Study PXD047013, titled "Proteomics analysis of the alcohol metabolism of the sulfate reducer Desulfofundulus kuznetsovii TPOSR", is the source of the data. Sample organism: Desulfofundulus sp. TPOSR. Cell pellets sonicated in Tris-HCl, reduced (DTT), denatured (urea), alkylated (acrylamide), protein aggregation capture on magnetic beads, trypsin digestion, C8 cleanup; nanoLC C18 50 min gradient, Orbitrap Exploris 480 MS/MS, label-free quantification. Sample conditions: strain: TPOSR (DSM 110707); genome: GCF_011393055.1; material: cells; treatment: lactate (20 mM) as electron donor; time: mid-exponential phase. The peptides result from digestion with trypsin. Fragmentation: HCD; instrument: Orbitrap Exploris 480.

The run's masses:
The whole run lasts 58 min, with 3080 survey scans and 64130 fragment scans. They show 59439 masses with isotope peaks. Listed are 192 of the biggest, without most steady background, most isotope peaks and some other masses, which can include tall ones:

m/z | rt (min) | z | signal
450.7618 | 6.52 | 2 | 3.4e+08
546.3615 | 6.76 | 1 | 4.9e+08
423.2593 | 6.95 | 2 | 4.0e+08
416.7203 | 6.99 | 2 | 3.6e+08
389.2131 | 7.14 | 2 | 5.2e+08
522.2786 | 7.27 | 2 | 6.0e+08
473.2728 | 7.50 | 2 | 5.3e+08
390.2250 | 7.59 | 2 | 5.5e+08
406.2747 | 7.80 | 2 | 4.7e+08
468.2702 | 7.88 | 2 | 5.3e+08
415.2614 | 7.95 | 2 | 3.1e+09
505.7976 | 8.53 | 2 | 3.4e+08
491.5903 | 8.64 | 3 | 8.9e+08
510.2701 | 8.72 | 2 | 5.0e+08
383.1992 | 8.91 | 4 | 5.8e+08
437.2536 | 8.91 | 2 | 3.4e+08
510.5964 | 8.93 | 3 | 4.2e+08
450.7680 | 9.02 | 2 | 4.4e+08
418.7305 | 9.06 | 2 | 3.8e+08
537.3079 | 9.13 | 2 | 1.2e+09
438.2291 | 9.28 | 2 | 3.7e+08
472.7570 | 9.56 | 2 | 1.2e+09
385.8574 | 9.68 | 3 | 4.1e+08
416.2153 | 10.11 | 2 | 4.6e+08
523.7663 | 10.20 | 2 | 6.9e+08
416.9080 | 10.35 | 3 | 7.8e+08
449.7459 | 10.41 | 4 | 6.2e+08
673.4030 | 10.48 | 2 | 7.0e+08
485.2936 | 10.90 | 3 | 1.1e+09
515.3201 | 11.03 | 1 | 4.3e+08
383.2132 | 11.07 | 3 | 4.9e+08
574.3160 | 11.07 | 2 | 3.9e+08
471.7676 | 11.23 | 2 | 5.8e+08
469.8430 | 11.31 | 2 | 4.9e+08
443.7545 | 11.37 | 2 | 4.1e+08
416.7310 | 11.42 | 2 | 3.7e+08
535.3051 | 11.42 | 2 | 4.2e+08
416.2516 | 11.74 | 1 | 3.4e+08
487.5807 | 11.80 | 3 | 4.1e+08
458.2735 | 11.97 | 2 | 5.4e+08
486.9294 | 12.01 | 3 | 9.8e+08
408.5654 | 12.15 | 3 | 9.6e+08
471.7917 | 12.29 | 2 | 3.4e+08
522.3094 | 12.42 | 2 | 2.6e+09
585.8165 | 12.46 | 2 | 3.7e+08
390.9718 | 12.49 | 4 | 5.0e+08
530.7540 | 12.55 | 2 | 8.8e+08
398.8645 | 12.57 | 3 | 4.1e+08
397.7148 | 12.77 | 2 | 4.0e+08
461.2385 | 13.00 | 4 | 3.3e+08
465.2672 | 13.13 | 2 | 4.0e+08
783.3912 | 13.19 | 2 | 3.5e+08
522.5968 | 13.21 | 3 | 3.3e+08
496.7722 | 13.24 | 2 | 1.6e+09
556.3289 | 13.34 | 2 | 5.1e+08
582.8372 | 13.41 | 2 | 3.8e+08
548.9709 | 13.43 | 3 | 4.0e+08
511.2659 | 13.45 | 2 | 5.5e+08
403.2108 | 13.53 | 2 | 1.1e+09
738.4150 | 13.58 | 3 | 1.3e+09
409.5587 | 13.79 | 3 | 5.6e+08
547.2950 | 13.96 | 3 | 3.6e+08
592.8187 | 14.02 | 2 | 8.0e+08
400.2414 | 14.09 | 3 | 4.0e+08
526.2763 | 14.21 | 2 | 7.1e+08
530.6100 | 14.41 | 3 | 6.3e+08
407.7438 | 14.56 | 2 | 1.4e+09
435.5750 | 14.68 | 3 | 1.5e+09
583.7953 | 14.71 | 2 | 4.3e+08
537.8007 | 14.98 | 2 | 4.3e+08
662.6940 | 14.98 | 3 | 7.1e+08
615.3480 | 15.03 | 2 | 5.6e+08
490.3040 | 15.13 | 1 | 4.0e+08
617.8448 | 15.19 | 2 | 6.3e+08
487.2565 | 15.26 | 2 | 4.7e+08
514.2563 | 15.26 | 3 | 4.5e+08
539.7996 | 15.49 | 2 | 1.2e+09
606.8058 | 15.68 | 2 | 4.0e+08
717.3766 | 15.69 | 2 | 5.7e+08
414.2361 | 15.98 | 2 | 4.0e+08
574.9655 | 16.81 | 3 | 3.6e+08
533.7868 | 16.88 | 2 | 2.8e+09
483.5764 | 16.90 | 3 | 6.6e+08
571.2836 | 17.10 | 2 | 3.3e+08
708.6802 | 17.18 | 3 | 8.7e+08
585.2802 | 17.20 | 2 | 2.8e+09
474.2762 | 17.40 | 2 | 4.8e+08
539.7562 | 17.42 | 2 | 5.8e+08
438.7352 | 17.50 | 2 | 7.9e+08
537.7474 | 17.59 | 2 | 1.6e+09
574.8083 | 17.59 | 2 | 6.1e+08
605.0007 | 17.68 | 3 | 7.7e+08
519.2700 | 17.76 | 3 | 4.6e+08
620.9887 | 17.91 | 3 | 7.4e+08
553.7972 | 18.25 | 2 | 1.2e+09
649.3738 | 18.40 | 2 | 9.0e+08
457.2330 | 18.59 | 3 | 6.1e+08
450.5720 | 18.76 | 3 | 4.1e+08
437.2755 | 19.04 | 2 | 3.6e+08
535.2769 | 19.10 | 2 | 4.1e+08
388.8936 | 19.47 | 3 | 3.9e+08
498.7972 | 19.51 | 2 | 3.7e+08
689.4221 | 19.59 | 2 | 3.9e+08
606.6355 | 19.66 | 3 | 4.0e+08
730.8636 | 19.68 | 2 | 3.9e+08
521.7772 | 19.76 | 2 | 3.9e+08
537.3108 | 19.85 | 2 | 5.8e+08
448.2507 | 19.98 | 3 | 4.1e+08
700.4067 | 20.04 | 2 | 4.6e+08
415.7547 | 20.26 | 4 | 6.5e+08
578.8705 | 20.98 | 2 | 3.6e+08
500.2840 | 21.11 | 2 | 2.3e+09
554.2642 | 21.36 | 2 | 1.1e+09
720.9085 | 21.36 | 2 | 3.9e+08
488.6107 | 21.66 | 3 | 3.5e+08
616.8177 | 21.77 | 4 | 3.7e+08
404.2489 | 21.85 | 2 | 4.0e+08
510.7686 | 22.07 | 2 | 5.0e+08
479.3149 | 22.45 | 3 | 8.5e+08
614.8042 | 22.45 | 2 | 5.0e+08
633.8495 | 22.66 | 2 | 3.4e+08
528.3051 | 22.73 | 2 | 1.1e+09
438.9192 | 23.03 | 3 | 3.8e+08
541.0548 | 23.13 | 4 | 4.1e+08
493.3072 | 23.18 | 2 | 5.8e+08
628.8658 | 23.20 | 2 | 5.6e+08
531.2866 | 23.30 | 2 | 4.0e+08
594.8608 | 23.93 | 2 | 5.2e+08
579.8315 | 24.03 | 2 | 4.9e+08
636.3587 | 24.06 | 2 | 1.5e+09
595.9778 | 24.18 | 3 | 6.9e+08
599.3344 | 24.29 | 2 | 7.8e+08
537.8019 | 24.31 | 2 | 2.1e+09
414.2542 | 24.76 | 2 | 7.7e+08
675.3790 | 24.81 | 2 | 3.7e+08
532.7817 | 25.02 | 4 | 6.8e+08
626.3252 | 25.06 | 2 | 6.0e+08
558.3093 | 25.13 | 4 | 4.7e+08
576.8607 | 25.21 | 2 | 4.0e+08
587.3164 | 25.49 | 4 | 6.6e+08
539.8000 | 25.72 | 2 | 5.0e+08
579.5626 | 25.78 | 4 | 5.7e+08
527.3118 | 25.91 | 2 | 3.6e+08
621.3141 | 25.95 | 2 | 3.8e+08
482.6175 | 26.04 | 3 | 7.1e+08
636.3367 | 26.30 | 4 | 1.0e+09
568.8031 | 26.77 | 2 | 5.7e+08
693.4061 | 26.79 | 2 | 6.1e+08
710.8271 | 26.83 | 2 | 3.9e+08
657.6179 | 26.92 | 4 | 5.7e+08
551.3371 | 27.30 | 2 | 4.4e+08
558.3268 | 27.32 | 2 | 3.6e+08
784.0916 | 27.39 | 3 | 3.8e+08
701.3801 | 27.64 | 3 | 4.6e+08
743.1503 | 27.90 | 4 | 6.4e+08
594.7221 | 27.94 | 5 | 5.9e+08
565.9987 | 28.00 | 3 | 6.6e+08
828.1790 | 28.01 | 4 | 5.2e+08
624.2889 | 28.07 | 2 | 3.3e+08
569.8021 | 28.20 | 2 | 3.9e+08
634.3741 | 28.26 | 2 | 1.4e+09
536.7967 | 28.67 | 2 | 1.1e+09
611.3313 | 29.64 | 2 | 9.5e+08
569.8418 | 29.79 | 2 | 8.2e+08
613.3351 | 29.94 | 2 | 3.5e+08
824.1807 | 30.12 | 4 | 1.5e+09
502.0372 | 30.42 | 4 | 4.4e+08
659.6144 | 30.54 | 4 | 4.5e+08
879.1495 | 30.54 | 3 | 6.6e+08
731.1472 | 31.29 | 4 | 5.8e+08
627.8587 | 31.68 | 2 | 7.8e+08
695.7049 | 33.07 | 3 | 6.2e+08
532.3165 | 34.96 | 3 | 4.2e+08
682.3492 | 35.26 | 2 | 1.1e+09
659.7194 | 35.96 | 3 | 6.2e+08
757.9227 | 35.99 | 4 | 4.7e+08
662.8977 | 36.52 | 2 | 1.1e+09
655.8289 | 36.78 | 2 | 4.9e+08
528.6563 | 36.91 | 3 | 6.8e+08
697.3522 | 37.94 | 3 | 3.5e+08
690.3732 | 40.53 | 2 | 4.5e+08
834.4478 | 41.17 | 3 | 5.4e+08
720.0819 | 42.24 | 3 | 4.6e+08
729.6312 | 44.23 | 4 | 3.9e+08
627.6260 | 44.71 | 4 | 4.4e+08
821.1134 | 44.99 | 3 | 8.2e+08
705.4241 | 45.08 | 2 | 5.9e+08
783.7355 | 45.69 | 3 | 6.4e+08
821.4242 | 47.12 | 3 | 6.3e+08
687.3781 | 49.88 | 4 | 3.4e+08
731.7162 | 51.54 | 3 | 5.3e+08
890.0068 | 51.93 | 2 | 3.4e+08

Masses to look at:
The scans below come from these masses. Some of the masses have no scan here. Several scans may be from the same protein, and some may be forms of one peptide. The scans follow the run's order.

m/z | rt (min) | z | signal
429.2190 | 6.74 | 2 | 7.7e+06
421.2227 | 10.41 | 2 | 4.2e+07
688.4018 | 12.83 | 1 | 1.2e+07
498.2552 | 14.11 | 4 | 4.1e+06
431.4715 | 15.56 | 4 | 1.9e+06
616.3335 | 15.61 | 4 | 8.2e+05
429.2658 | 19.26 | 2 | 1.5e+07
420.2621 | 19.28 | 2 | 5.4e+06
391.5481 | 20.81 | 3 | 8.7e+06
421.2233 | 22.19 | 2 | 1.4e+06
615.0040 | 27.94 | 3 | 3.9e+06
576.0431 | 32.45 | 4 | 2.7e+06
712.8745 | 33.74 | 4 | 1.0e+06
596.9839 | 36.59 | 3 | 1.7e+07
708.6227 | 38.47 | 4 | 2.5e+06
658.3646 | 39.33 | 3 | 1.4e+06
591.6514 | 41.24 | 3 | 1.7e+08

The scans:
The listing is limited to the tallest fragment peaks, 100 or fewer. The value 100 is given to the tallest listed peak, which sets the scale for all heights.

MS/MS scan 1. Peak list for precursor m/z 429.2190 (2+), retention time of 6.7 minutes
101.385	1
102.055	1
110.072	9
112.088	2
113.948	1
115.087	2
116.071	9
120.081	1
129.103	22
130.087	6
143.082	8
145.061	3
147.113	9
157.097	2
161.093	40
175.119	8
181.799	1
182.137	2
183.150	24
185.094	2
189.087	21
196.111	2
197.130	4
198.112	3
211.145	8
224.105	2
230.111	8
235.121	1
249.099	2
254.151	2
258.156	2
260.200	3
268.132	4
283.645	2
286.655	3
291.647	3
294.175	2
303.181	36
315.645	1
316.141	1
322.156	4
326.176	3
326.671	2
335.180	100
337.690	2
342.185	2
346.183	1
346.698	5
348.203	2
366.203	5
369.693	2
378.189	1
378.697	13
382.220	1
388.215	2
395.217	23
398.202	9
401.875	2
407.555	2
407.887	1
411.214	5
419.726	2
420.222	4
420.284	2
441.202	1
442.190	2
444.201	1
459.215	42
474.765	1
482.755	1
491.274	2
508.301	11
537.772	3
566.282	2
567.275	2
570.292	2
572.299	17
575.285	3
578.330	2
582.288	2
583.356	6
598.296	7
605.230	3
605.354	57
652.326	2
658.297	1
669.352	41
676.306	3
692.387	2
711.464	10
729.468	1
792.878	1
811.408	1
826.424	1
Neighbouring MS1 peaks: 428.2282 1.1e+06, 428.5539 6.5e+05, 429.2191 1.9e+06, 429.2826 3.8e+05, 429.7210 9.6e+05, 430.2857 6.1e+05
Peptide matches:
1. TSPIHM[Oxidation]R - 99%
Peak identities: Imm-H 110.07, Imm-R-NH3 112.09, int SP-CO 157.10, a2 161.09, y1 175.12, int PI-CO 183.15, int SP 185.09, b2 189.09, int PI 211.15, y2-CH4SO 258.16, b3-H2O 268.13, y4++ 286.66, y5-CH4SO++ 303.18, y2 322.16, y5-NH3++ 326.67, y5++ 335.18, y6-CH4SO++ 346.70, int PIH 348.20, y6-H2O++ 369.69, y6++ 378.70, y3-CH4SO 395.22, y3-H2O 441.20, y3-NH3 442.19, y3 459.22, y4-CH4SO 508.30, y4 572.30, y5-CH4SO 605.35, y5-NH3 652.33, y5 669.35, y6-CH4SO 692.39

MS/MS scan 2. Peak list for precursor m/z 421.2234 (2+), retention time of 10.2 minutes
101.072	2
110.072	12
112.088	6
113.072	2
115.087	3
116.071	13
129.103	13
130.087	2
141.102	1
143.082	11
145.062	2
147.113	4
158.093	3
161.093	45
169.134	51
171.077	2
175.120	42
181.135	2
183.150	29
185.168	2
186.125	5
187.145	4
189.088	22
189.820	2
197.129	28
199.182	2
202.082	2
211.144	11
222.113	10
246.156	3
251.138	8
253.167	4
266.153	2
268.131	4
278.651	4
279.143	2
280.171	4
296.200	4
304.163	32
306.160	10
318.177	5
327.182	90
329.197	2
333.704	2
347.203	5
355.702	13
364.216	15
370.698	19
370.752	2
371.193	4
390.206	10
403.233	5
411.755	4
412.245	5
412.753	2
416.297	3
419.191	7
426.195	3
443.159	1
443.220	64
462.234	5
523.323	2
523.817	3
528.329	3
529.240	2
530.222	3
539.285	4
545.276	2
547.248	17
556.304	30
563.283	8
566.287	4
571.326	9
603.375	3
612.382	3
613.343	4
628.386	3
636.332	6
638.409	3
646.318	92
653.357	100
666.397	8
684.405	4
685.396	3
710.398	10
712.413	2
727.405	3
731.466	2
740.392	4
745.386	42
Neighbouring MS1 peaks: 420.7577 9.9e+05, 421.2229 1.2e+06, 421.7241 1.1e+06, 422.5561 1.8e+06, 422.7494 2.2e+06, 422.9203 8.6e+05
Relative to scan 1, this peptide measures about 15.99 Da lighter. The peaks in common include scan 1's b2 and y1. Moved by the same mass, divided by the ion's charge: scan 1's y2 to 306.16, y3 to 443.22, y4 to 556.30, y5 to 653.36, y5++ to 327.18.
Peptide matches:
1. TSPIHMR - 99%
Peak identities: Imm-H 110.07, Imm-R-NH3 112.09, y1-NH3 158.09, a2 161.09, b2-H2O 171.08, y1 175.12, int PI-CO 183.15, b2 189.09, int PI 211.14, b3-H2O 268.13, y2 306.16, y5++ 327.18, y6++ 370.70, y3-NH3 426.20, y3 443.22, y4 556.30, y5-NH3 636.33, y5 653.36, y6 740.39

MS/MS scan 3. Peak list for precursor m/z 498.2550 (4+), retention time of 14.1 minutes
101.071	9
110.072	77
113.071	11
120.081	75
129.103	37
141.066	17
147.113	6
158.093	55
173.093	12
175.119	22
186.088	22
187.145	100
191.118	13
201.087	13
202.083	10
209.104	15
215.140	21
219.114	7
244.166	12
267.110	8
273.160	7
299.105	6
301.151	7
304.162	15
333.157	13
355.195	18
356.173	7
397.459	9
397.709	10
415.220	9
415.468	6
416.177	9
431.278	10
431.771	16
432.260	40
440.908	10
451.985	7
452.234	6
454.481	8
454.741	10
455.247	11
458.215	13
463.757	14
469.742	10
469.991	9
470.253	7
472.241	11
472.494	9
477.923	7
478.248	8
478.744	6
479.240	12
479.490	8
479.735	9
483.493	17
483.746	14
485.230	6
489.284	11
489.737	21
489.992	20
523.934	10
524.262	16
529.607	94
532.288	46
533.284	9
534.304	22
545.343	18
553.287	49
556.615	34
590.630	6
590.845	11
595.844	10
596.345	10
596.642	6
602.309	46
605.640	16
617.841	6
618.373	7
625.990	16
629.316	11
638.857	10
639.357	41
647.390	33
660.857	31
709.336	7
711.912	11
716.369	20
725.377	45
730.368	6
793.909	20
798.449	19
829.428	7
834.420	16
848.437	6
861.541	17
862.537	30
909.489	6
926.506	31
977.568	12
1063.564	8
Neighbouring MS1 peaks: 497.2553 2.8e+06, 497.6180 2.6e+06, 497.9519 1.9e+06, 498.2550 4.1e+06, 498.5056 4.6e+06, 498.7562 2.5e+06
Peptide matches:
1. NAFAHESGIHQD[Dehydrated]GVLKER - 85%
Peak identities: Imm-Q 101.07, Imm-H 110.07, Imm-F 120.08, a2 158.09, y1 175.12, b2 186.09, int AF-CO 191.12, int AH 209.10, int AF 219.11, int HE 267.11, y2 304.16, b3 333.16, y9+++ 355.20, int FAH 356.17, y15++++ 415.22, y15++++ isotope 415.47, y3 432.26, y12+++ 440.91, y16++++ 451.99, y16++++ isotope 452.23, y8-NH3++ 455.25, y8++ 463.76, y17++++ 469.74, y17++++ isotope 469.99, y14+++ 529.61, y9++ 532.29, y4 545.34, y15+++ 553.29, y16+++ 602.31, y17+++ 625.99, y12++ 660.86, y13-H2O++ 716.37, y13++ 725.38, y14++ 793.91, y7 798.45, y15++ 829.43, y8-NH3 909.49, y8 926.51, y9 1063.56

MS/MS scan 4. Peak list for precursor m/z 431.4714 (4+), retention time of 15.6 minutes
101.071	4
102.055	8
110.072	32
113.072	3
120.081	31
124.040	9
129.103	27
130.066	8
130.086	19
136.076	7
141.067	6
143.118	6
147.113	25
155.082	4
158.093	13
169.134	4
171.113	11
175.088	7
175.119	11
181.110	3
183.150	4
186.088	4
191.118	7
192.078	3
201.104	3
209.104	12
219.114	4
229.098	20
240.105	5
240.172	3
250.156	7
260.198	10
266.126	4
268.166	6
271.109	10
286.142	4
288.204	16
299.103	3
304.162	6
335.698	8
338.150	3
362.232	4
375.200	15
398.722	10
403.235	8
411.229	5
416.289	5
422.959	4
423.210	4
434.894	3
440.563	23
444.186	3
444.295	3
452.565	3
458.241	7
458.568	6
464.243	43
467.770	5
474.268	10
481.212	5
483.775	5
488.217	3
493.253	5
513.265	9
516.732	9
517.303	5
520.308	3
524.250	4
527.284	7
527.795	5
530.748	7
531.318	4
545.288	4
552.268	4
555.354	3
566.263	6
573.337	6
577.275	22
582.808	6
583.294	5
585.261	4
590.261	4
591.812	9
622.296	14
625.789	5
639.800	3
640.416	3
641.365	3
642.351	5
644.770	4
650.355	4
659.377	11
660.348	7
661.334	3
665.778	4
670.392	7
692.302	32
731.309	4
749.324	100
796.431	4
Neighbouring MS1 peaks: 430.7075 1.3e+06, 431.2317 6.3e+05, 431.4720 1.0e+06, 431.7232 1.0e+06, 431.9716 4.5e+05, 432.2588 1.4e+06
Against scan 3, the neutral mass is about 267.13 Da lighter. The peaks in common include scan 3's b2. Moved by the same mass, divided by the ion's charge: that scan's y7 to 531.32 (y5 here), y8 to 659.38 (y6 here), y9 to 796.43 (y7 here), y9++ to 398.72 (y7++ here), y12++ to 527.28 (y10++ here).
Peptide matches:
1. NAFAHESGIHQDGVLK - 99%
Peak identities: Imm-Q 101.07, Imm-E 102.06, Imm-H 110.07, Imm-F 120.08, y1-H2O 129.10, y1-NH3 130.09, y1 147.11, a2 158.09, b2 186.09, y2 260.20, int AHE 338.15, y7++ 398.72, y4 416.29, y12+++ 440.56, y13+++ 464.24, y9++ 483.78, y14+++ 513.27, y10++ 527.28, y5 531.32, y11-H2O++ 582.81, y11-NH3++ 583.29, y11++ 591.81, y6-H2O 641.37, y6-NH3 642.35, y6 659.38, y12++ 660.35, y7 796.43

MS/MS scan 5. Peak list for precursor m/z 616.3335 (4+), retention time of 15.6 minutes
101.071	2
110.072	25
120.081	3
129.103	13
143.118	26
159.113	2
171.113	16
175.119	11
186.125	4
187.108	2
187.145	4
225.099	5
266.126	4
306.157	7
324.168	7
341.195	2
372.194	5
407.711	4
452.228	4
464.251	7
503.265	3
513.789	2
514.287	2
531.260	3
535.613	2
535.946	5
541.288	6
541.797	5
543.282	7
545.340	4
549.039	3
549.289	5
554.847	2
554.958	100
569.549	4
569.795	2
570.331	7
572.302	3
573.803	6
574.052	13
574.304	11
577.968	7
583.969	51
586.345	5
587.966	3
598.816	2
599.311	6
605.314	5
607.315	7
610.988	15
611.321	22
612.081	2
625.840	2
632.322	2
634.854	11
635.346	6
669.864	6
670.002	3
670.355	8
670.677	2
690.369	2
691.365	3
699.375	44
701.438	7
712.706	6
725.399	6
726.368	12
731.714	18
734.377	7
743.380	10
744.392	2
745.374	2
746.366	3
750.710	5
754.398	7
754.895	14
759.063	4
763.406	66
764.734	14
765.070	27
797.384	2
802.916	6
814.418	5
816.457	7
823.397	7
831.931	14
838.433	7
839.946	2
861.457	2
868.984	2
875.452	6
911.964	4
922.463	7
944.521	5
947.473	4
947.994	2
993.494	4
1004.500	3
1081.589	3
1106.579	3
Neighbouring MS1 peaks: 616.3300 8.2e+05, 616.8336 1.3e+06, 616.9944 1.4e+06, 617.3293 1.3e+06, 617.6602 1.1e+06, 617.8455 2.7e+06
Peptide matches:
1. AVVGKNAFAHESGIHQDGVLKER - 99%
Peak identities: Imm-Q 101.07, Imm-H 110.07, Imm-F 120.08, a2 143.12, b2 171.11, y1 175.12, y8-NH3++ 464.25, y14+++ 535.61, y9++ 541.29, y4 545.34, y20++++ 549.04, y20++++ isotope 549.29, y21++++ 573.80, y21++++ isotope 574.05, y21++++ 2nd isotope 574.30, b17+++ 587.97, parent-NH3++++ 612.08, y12++ 669.86, y18+++ 670.00, b14++ 691.37, y6 701.44, y19+++ 712.71, y20+++ 731.71, y13++ 734.38, b22+++ 763.41, y21+++ 764.73, y21+++ isotope 765.07, y14++ 802.92, y7 816.46, y15++ 838.43, y16++ 911.96, y8 944.52, y17++ 947.47, y18++ 1004.50, y9 1081.59, b11-H2O 1106.58

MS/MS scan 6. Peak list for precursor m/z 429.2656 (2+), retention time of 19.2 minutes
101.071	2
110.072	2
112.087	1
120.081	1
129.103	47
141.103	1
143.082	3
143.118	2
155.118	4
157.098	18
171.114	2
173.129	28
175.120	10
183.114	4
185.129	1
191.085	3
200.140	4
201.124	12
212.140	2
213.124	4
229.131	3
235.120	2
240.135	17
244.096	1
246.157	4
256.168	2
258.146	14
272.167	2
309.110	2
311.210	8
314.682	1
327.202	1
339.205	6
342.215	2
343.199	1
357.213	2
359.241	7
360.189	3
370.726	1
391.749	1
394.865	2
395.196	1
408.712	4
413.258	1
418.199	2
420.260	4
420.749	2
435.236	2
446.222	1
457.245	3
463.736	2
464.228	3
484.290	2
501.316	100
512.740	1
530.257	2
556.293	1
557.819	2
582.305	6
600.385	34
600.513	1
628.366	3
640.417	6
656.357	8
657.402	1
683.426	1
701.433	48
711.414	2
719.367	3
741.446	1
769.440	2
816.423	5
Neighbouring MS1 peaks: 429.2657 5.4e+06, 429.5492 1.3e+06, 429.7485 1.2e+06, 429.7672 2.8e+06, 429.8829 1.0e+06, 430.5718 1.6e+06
Peptide matches:
1. GVTVAALAR - 98%
Peak identities: Imm-R-NH3 112.09, a2 129.10, int AA 143.08, int VA-CO 143.12, b2 157.10, int VA 171.11, int VT-CO 173.13, y1 175.12, int VT-H2O 183.11, int AL 185.13, int VT 201.12, y2-NH3 229.13, b3-H2O 240.14, y2 246.16, int AAL 256.17, b3 258.15, int AALA 327.20, b4-H2O 339.21, y3-NH3 342.22, int TVAA 343.20, b4 357.21, y3 359.24, y8-H2O++ 391.75, parent-H2O++ 420.26, parent-NH3++ 420.75, y5-NH3 484.29, y5 501.32, y6 600.39, y7-H2O 683.43, y7 701.43

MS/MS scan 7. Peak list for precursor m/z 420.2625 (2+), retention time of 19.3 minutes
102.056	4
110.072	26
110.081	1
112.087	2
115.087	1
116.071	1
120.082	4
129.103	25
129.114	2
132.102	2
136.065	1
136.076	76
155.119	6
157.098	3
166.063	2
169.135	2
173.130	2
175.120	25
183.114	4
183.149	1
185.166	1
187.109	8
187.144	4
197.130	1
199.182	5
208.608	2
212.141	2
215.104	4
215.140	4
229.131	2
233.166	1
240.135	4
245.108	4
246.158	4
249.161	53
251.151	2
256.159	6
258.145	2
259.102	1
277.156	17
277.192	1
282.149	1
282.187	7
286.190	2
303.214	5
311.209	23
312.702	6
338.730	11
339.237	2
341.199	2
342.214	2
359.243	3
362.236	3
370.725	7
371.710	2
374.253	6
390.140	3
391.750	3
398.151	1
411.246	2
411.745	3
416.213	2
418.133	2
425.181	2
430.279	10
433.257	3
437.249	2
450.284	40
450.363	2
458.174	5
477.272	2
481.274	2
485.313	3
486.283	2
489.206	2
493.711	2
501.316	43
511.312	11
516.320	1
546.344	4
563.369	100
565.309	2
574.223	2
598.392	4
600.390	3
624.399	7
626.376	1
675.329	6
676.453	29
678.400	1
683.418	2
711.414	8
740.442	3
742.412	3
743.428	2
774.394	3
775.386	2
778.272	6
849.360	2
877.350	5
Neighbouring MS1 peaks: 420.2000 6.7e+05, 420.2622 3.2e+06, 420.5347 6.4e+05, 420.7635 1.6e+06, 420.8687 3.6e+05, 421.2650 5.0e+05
Compared with scan 6, the neutral mass is about 18.01 Da lighter. Recurring here: scan 6's b2, y1, y2, y3, y5 and y6. Shifted by that mass: scan 6's b3 to 240.14, y7 to 683.42.
Peptide matches:
1. GVT[Dehydrated]VAALAR - 85%
Peak identities: Imm-R-NH3 112.09, a2 129.10, Imm-R 129.11, b2 157.10, y1 175.12, a3 212.14, y2-NH3 229.13, b3 240.14, y2 246.16, y7++ 342.21, y3 359.24, y8++ 391.75, parent-NH3++ 411.75, y4 430.28, b6 481.27, y5 501.32, y6 600.39, y7 683.42

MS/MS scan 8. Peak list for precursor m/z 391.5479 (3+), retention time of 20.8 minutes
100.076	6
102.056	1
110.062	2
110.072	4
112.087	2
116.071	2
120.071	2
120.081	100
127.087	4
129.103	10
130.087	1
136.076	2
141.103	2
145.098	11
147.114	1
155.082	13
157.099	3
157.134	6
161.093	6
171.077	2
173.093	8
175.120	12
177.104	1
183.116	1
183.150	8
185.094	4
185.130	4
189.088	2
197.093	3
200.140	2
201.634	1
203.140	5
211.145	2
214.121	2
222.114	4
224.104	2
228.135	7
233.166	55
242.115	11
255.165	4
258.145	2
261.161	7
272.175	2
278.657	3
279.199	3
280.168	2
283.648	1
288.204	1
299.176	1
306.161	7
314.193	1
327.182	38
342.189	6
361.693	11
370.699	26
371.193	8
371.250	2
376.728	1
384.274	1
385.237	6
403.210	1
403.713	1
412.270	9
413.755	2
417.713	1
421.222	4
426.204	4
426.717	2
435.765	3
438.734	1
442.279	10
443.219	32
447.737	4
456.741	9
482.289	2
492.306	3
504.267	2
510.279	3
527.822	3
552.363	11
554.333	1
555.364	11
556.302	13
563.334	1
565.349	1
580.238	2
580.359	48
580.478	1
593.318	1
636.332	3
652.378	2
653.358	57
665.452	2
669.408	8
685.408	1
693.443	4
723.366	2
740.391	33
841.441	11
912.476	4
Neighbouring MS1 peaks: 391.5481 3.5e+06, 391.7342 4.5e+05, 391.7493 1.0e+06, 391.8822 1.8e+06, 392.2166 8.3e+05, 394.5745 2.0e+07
Compared with scan 2, the neutral mass is about 331.19 Da heavier. The peaks in common include scan 2's y1, y2, y3, y4, y5, y5++, y6 and y6++.
Peptide matches:
1. FIATSPIHMR - 99%
Peak identities: Imm-H 110.07, Imm-R-NH3 112.09, Imm-F 120.08, int AT-CO 145.10, int AT-H2O 155.08, int SP-CO 157.10, int IA-CO 157.13, int TS-CO 161.09, int TS-H2O 171.08, int AT 173.09, y1 175.12, int PI-CO 183.15, int SP 185.09, int IA 185.13, int TS 189.09, int PI 211.15, y3++ 222.11, a2 233.17, b2 261.16, y4++ 278.66, y2 306.16, y5++ 327.18, y6-H2O++ 361.69, y6++ 370.70, y7++ 421.22, y3 443.22, y8-H2O++ 447.74, y8++ 456.74, y4 556.30, y5-NH3 636.33, y5 653.36, y6-NH3 723.37, y6 740.39, y7 841.44, y8 912.48

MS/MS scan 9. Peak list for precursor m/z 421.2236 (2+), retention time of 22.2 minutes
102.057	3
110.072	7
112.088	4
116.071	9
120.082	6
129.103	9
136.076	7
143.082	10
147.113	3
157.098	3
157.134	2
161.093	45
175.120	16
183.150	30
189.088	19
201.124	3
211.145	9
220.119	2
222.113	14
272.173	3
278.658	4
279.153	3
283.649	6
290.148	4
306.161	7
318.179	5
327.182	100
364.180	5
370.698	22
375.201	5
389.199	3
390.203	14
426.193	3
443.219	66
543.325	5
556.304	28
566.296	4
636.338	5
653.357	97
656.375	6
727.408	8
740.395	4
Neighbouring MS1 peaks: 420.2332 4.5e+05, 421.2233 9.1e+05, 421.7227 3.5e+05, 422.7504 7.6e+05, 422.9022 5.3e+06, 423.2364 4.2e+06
Same precursor as scan 2, but 12 min later. The peaks in common include scan 2's y1, y2, y3, y4, y5, y5++, y6 and y6++.
Peptide matches:
1. TSPIHMR - 99%
Peak identities: Imm-H 110.07, Imm-R-NH3 112.09, a2 161.09, y1 175.12, int PI-CO 183.15, b2 189.09, int PI 211.15, y4++ 278.66, y2 306.16, y5++ 327.18, y6++ 370.70, y3-NH3 426.19, y3 443.22, y4 556.30, y5 653.36, y6 740.40

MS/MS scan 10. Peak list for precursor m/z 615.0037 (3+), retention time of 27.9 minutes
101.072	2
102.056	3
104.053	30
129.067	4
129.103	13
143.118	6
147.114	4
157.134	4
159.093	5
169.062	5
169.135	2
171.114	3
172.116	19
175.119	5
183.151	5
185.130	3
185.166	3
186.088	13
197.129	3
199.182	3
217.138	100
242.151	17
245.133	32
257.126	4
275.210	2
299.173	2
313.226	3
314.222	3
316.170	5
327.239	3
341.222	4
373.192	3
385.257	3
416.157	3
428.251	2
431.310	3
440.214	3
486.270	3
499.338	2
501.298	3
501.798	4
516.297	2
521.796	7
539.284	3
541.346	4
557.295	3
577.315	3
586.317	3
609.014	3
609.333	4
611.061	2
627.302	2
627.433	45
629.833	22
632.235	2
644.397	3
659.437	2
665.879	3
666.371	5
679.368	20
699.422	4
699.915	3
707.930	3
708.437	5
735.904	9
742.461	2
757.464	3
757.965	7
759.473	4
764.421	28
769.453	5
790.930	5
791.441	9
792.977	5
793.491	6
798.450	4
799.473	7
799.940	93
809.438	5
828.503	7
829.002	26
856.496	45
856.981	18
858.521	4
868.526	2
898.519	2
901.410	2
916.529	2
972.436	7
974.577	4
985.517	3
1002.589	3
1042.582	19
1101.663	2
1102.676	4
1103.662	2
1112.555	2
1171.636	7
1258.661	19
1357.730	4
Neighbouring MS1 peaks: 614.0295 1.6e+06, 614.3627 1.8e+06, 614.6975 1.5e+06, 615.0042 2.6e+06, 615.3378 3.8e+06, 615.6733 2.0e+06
Peptide matches: no peptide assigned

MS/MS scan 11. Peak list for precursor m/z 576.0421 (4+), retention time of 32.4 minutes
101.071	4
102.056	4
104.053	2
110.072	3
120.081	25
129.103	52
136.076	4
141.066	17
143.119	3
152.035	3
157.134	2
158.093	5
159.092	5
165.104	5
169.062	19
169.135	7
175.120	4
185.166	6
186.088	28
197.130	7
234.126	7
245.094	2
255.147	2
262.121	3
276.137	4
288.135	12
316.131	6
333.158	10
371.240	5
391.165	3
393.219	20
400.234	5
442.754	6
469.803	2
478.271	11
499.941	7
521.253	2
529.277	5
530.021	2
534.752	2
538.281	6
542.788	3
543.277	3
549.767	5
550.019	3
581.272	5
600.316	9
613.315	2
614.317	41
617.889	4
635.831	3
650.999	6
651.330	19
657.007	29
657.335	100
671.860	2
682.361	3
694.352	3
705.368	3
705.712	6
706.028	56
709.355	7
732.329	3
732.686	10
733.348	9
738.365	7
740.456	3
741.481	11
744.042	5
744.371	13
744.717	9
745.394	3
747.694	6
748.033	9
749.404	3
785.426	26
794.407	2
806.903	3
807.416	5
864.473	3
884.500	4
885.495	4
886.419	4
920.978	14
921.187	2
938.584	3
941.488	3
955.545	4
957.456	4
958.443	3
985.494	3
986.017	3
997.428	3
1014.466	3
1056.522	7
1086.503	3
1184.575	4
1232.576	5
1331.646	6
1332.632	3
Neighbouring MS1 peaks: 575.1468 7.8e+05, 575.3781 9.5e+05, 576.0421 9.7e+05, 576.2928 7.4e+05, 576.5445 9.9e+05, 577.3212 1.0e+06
Peptide matches:
1. ANFQDIDRAWEAVKGAEQPR - 99%
Peak identities: Imm-Q 101.07, Imm-E 102.06, Imm-F 120.08, a2 158.09, Imm-W 159.09, b2-NH3 169.06, y1 175.12, b2 186.09, int NF-CO 234.13, y2-NH3 255.15, int NF 262.12, int FQ 276.14, b3-NH3 316.13, b3 333.16, int FQD 391.17, y7++ 393.22, y3 400.23, y8++ 442.75, y9++ 478.27, y13+++ 499.94, y4 529.28, y14+++ 538.28, y10++ 542.79, y5 600.32, y16+++ 614.32, y11++ 635.83, y17+++ 657.01, y6 657.34, y18+++ 706.03, y19+++ 744.04, y13++ 749.40, y7 785.43, y8 884.50, y16++ 920.98, y9 955.55, b9-NH3 1014.47

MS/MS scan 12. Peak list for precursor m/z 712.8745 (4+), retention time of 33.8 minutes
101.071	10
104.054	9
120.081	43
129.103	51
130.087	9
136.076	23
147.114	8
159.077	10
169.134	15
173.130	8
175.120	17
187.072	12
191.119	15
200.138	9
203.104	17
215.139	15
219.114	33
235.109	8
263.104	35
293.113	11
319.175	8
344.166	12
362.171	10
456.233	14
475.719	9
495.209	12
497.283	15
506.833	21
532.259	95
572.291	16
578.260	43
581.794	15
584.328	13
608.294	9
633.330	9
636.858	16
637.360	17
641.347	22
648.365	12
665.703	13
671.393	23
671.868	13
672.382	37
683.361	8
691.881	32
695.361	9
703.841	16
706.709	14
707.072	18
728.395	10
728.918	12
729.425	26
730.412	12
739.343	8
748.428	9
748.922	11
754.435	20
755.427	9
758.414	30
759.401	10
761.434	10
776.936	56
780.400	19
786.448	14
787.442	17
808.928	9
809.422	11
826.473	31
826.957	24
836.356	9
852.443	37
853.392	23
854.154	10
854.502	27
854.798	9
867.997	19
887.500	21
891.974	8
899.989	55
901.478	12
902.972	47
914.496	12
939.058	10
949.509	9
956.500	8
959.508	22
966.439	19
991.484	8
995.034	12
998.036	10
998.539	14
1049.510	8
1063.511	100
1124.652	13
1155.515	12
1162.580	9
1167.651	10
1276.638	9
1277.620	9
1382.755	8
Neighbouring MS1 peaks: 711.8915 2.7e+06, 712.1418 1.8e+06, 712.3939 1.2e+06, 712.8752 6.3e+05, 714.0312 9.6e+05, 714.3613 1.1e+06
Peptide matches:
1. TTYEIMNPVM[Oxidation]VGISQSNLVLGKHSGR isolated at M+1 - 99%
Peak identities: Imm-Q 101.07, Imm-M 104.05, Imm-Y 136.08, y1 175.12, b2 203.10, y3 319.18, int PVM[Oxidation] 344.17, y4 456.23, b4 495.21, y5 584.33, b5 608.29, y6 641.35, y12++ 648.37, y19+++ 665.70, y13-NH3++ 683.36, y13++ 691.88, b6 739.34, y14++ 748.43, y7 754.44, y15++ 776.94, y16++ 826.47, b7-NH3 836.36, b7 853.39, y17++ 899.99, y18++ 949.51, y19++ 998.04, y19++ isotope 998.54, b9 1049.51, y11 1167.65, y13 1382.76

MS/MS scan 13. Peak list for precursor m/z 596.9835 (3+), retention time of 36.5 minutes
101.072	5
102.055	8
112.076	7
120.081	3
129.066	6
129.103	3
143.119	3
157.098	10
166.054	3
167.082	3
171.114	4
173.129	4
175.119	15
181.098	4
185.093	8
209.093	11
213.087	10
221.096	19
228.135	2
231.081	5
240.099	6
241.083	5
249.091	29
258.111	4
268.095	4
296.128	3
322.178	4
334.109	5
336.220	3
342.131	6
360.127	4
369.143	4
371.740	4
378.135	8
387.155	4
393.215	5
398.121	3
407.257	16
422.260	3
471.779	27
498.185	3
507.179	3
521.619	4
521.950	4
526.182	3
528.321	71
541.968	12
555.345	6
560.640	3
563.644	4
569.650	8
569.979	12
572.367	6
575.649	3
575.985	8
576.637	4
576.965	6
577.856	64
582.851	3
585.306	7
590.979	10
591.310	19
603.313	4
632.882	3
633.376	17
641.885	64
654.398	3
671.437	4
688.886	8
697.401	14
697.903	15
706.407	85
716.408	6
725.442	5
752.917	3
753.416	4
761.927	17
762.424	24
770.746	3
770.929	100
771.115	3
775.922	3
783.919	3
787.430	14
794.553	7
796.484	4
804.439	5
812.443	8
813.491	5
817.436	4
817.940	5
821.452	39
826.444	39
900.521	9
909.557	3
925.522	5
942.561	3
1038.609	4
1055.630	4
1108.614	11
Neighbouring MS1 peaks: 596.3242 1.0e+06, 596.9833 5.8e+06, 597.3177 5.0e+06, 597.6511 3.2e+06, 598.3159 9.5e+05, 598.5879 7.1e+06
Peptide matches: no confident match

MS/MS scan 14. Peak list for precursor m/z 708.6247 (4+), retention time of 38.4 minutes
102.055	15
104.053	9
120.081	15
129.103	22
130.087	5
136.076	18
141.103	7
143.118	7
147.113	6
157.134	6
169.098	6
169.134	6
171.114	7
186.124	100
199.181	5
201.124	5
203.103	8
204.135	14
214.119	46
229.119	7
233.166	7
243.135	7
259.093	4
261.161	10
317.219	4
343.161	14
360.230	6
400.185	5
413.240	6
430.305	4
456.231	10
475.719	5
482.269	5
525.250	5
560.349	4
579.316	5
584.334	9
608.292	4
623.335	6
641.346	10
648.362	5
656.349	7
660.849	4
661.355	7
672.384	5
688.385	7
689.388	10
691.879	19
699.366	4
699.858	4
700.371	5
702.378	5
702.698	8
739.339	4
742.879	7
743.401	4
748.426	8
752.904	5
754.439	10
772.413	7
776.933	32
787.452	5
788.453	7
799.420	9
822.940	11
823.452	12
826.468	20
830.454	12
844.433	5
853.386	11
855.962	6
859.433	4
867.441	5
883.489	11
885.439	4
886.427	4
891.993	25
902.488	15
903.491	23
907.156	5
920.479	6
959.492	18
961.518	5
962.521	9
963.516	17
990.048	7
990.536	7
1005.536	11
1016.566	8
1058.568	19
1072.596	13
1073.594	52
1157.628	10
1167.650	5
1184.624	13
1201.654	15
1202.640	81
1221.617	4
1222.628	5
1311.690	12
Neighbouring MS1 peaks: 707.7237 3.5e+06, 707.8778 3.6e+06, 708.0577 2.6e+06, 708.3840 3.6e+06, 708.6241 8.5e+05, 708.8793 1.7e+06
Peptide matches:
1. TTYEIMNPVMVGISQSNLVLGKHSGR - 99%
Peak identities: Imm-E 102.06, Imm-M 104.05, Imm-Y 136.08, b2 203.10, y4 456.23, y5 584.33, b5 608.29, y6-H2O 623.34, y6 641.35, y12++ 648.36, y13++ 691.88, b6 739.34, y14++ 748.43, y7 754.44, y15++ 776.93, y16++ 826.47, b7 853.39, b24+++ 867.44, y17-NH3++ 883.49, y17++ 891.99, y19++ 990.05, y11 1167.65
Probable co-eluting peptide: NVEGLDVEELLGK, 2+, precursor 707.88. Ions: y1 147.11, y2 204.14, b2 214.12, y3 317.22, b3 343.16, b4 400.19, y4 430.31, y6 688.39, y7 787.45, y8 902.49, y10 1072.60

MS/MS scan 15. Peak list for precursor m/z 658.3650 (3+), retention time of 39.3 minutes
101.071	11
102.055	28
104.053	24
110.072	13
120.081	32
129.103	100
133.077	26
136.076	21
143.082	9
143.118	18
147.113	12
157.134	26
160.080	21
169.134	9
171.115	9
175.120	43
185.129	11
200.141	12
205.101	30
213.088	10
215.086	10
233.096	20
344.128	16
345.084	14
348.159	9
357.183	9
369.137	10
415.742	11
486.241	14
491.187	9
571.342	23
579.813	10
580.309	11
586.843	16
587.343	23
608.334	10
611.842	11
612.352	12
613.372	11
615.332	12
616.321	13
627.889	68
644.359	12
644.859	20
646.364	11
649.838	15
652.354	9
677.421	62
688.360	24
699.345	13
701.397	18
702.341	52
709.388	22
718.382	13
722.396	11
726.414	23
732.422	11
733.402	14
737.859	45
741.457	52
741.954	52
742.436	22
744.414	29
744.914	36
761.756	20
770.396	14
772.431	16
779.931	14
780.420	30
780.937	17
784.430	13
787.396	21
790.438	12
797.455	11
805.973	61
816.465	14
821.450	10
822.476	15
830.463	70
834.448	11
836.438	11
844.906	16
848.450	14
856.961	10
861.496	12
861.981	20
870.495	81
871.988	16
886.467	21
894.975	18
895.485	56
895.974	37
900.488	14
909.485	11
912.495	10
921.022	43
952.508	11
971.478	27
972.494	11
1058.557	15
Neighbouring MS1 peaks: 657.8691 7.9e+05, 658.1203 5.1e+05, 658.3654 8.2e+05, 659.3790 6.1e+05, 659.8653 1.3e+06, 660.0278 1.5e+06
Peptide matches:
1. MTEEQVIEAAVAAVKRAR isolated at M+1 - 90%
Peak identities: Imm-Q 101.07, Imm-E 102.06, Imm-M 104.05, y1 175.12, a2 205.10, b2-H2O 215.09, b2 233.10, b3-H2O 344.13, b4 491.19, y11++ 571.34, y12++ 627.89, parent-NH3+++ 652.35, y13++ 677.42, y14++ 741.46, y14++ isotope 741.95, y15-NH3++ 797.46, y15++ 805.97, y16-H2O++ 861.50, y16-NH3++ 861.98, y16++ 870.50, y17-NH3++ 912.50, y17++ 921.02

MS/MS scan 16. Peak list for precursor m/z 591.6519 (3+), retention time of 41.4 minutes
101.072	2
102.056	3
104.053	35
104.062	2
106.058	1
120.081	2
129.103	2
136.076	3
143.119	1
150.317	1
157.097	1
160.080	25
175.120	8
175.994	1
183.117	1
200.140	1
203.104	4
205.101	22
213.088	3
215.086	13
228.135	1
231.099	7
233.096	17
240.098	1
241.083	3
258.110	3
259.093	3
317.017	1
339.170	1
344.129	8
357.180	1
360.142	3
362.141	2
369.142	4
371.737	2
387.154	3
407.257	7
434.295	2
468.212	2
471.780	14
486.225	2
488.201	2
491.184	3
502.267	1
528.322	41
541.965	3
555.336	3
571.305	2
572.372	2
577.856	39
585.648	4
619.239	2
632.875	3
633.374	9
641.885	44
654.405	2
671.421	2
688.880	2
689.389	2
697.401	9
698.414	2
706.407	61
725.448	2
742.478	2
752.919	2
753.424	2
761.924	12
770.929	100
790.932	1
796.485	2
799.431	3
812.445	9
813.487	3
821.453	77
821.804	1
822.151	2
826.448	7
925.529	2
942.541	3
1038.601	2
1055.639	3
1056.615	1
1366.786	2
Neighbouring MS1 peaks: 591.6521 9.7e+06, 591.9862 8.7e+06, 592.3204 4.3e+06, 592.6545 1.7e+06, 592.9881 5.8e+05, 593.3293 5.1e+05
Peptide matches: unassigned

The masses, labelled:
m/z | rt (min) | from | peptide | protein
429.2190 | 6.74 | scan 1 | TSPIHM[Oxidation]R | leuA
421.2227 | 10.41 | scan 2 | TSPIHMR | leuA
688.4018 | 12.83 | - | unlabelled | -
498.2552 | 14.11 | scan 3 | NAFAHESGIHQD[Dehydrated]GVLKER | leuA
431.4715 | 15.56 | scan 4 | NAFAHESGIHQDGVLK | leuA
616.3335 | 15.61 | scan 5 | AVVGKNAFAHESGIHQDGVLKER | leuA
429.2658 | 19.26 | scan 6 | GVTVAALAR | leuA
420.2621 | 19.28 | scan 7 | GVT[Dehydrated]VAALAR | leuA
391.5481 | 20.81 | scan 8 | FIATSPIHMR | leuA
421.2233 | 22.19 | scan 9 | TSPIHMR | leuA
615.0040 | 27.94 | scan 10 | unlabelled | -
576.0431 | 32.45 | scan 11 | ANFQDIDRAWEAVKGAEQPR | leuA
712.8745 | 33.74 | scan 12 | TTYEIMNPVM[Oxidation]VGISQSNLVLGKHSGR isolated at M+1 | leuA
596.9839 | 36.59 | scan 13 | unlabelled | -
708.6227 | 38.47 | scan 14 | TTYEIMNPVMVGISQSNLVLGKHSGR | leuA
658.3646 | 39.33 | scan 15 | MTEEQVIEAAVAAVKRAR isolated at M+1 | leuA
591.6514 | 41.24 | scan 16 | unlabelled | -

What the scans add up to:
- Scans 1, 2, 3, 4, 5, 6, 7, 8, 9, 11, 12, 14 and 15: 9 peptides of 2-isopropylmalate synthase (leuA, A0A1M6E579, Desulfofundulus thermosubterraneus). These scans cover residues 67-95, 99-108, 113-130 and 286-334 of its 514 residues.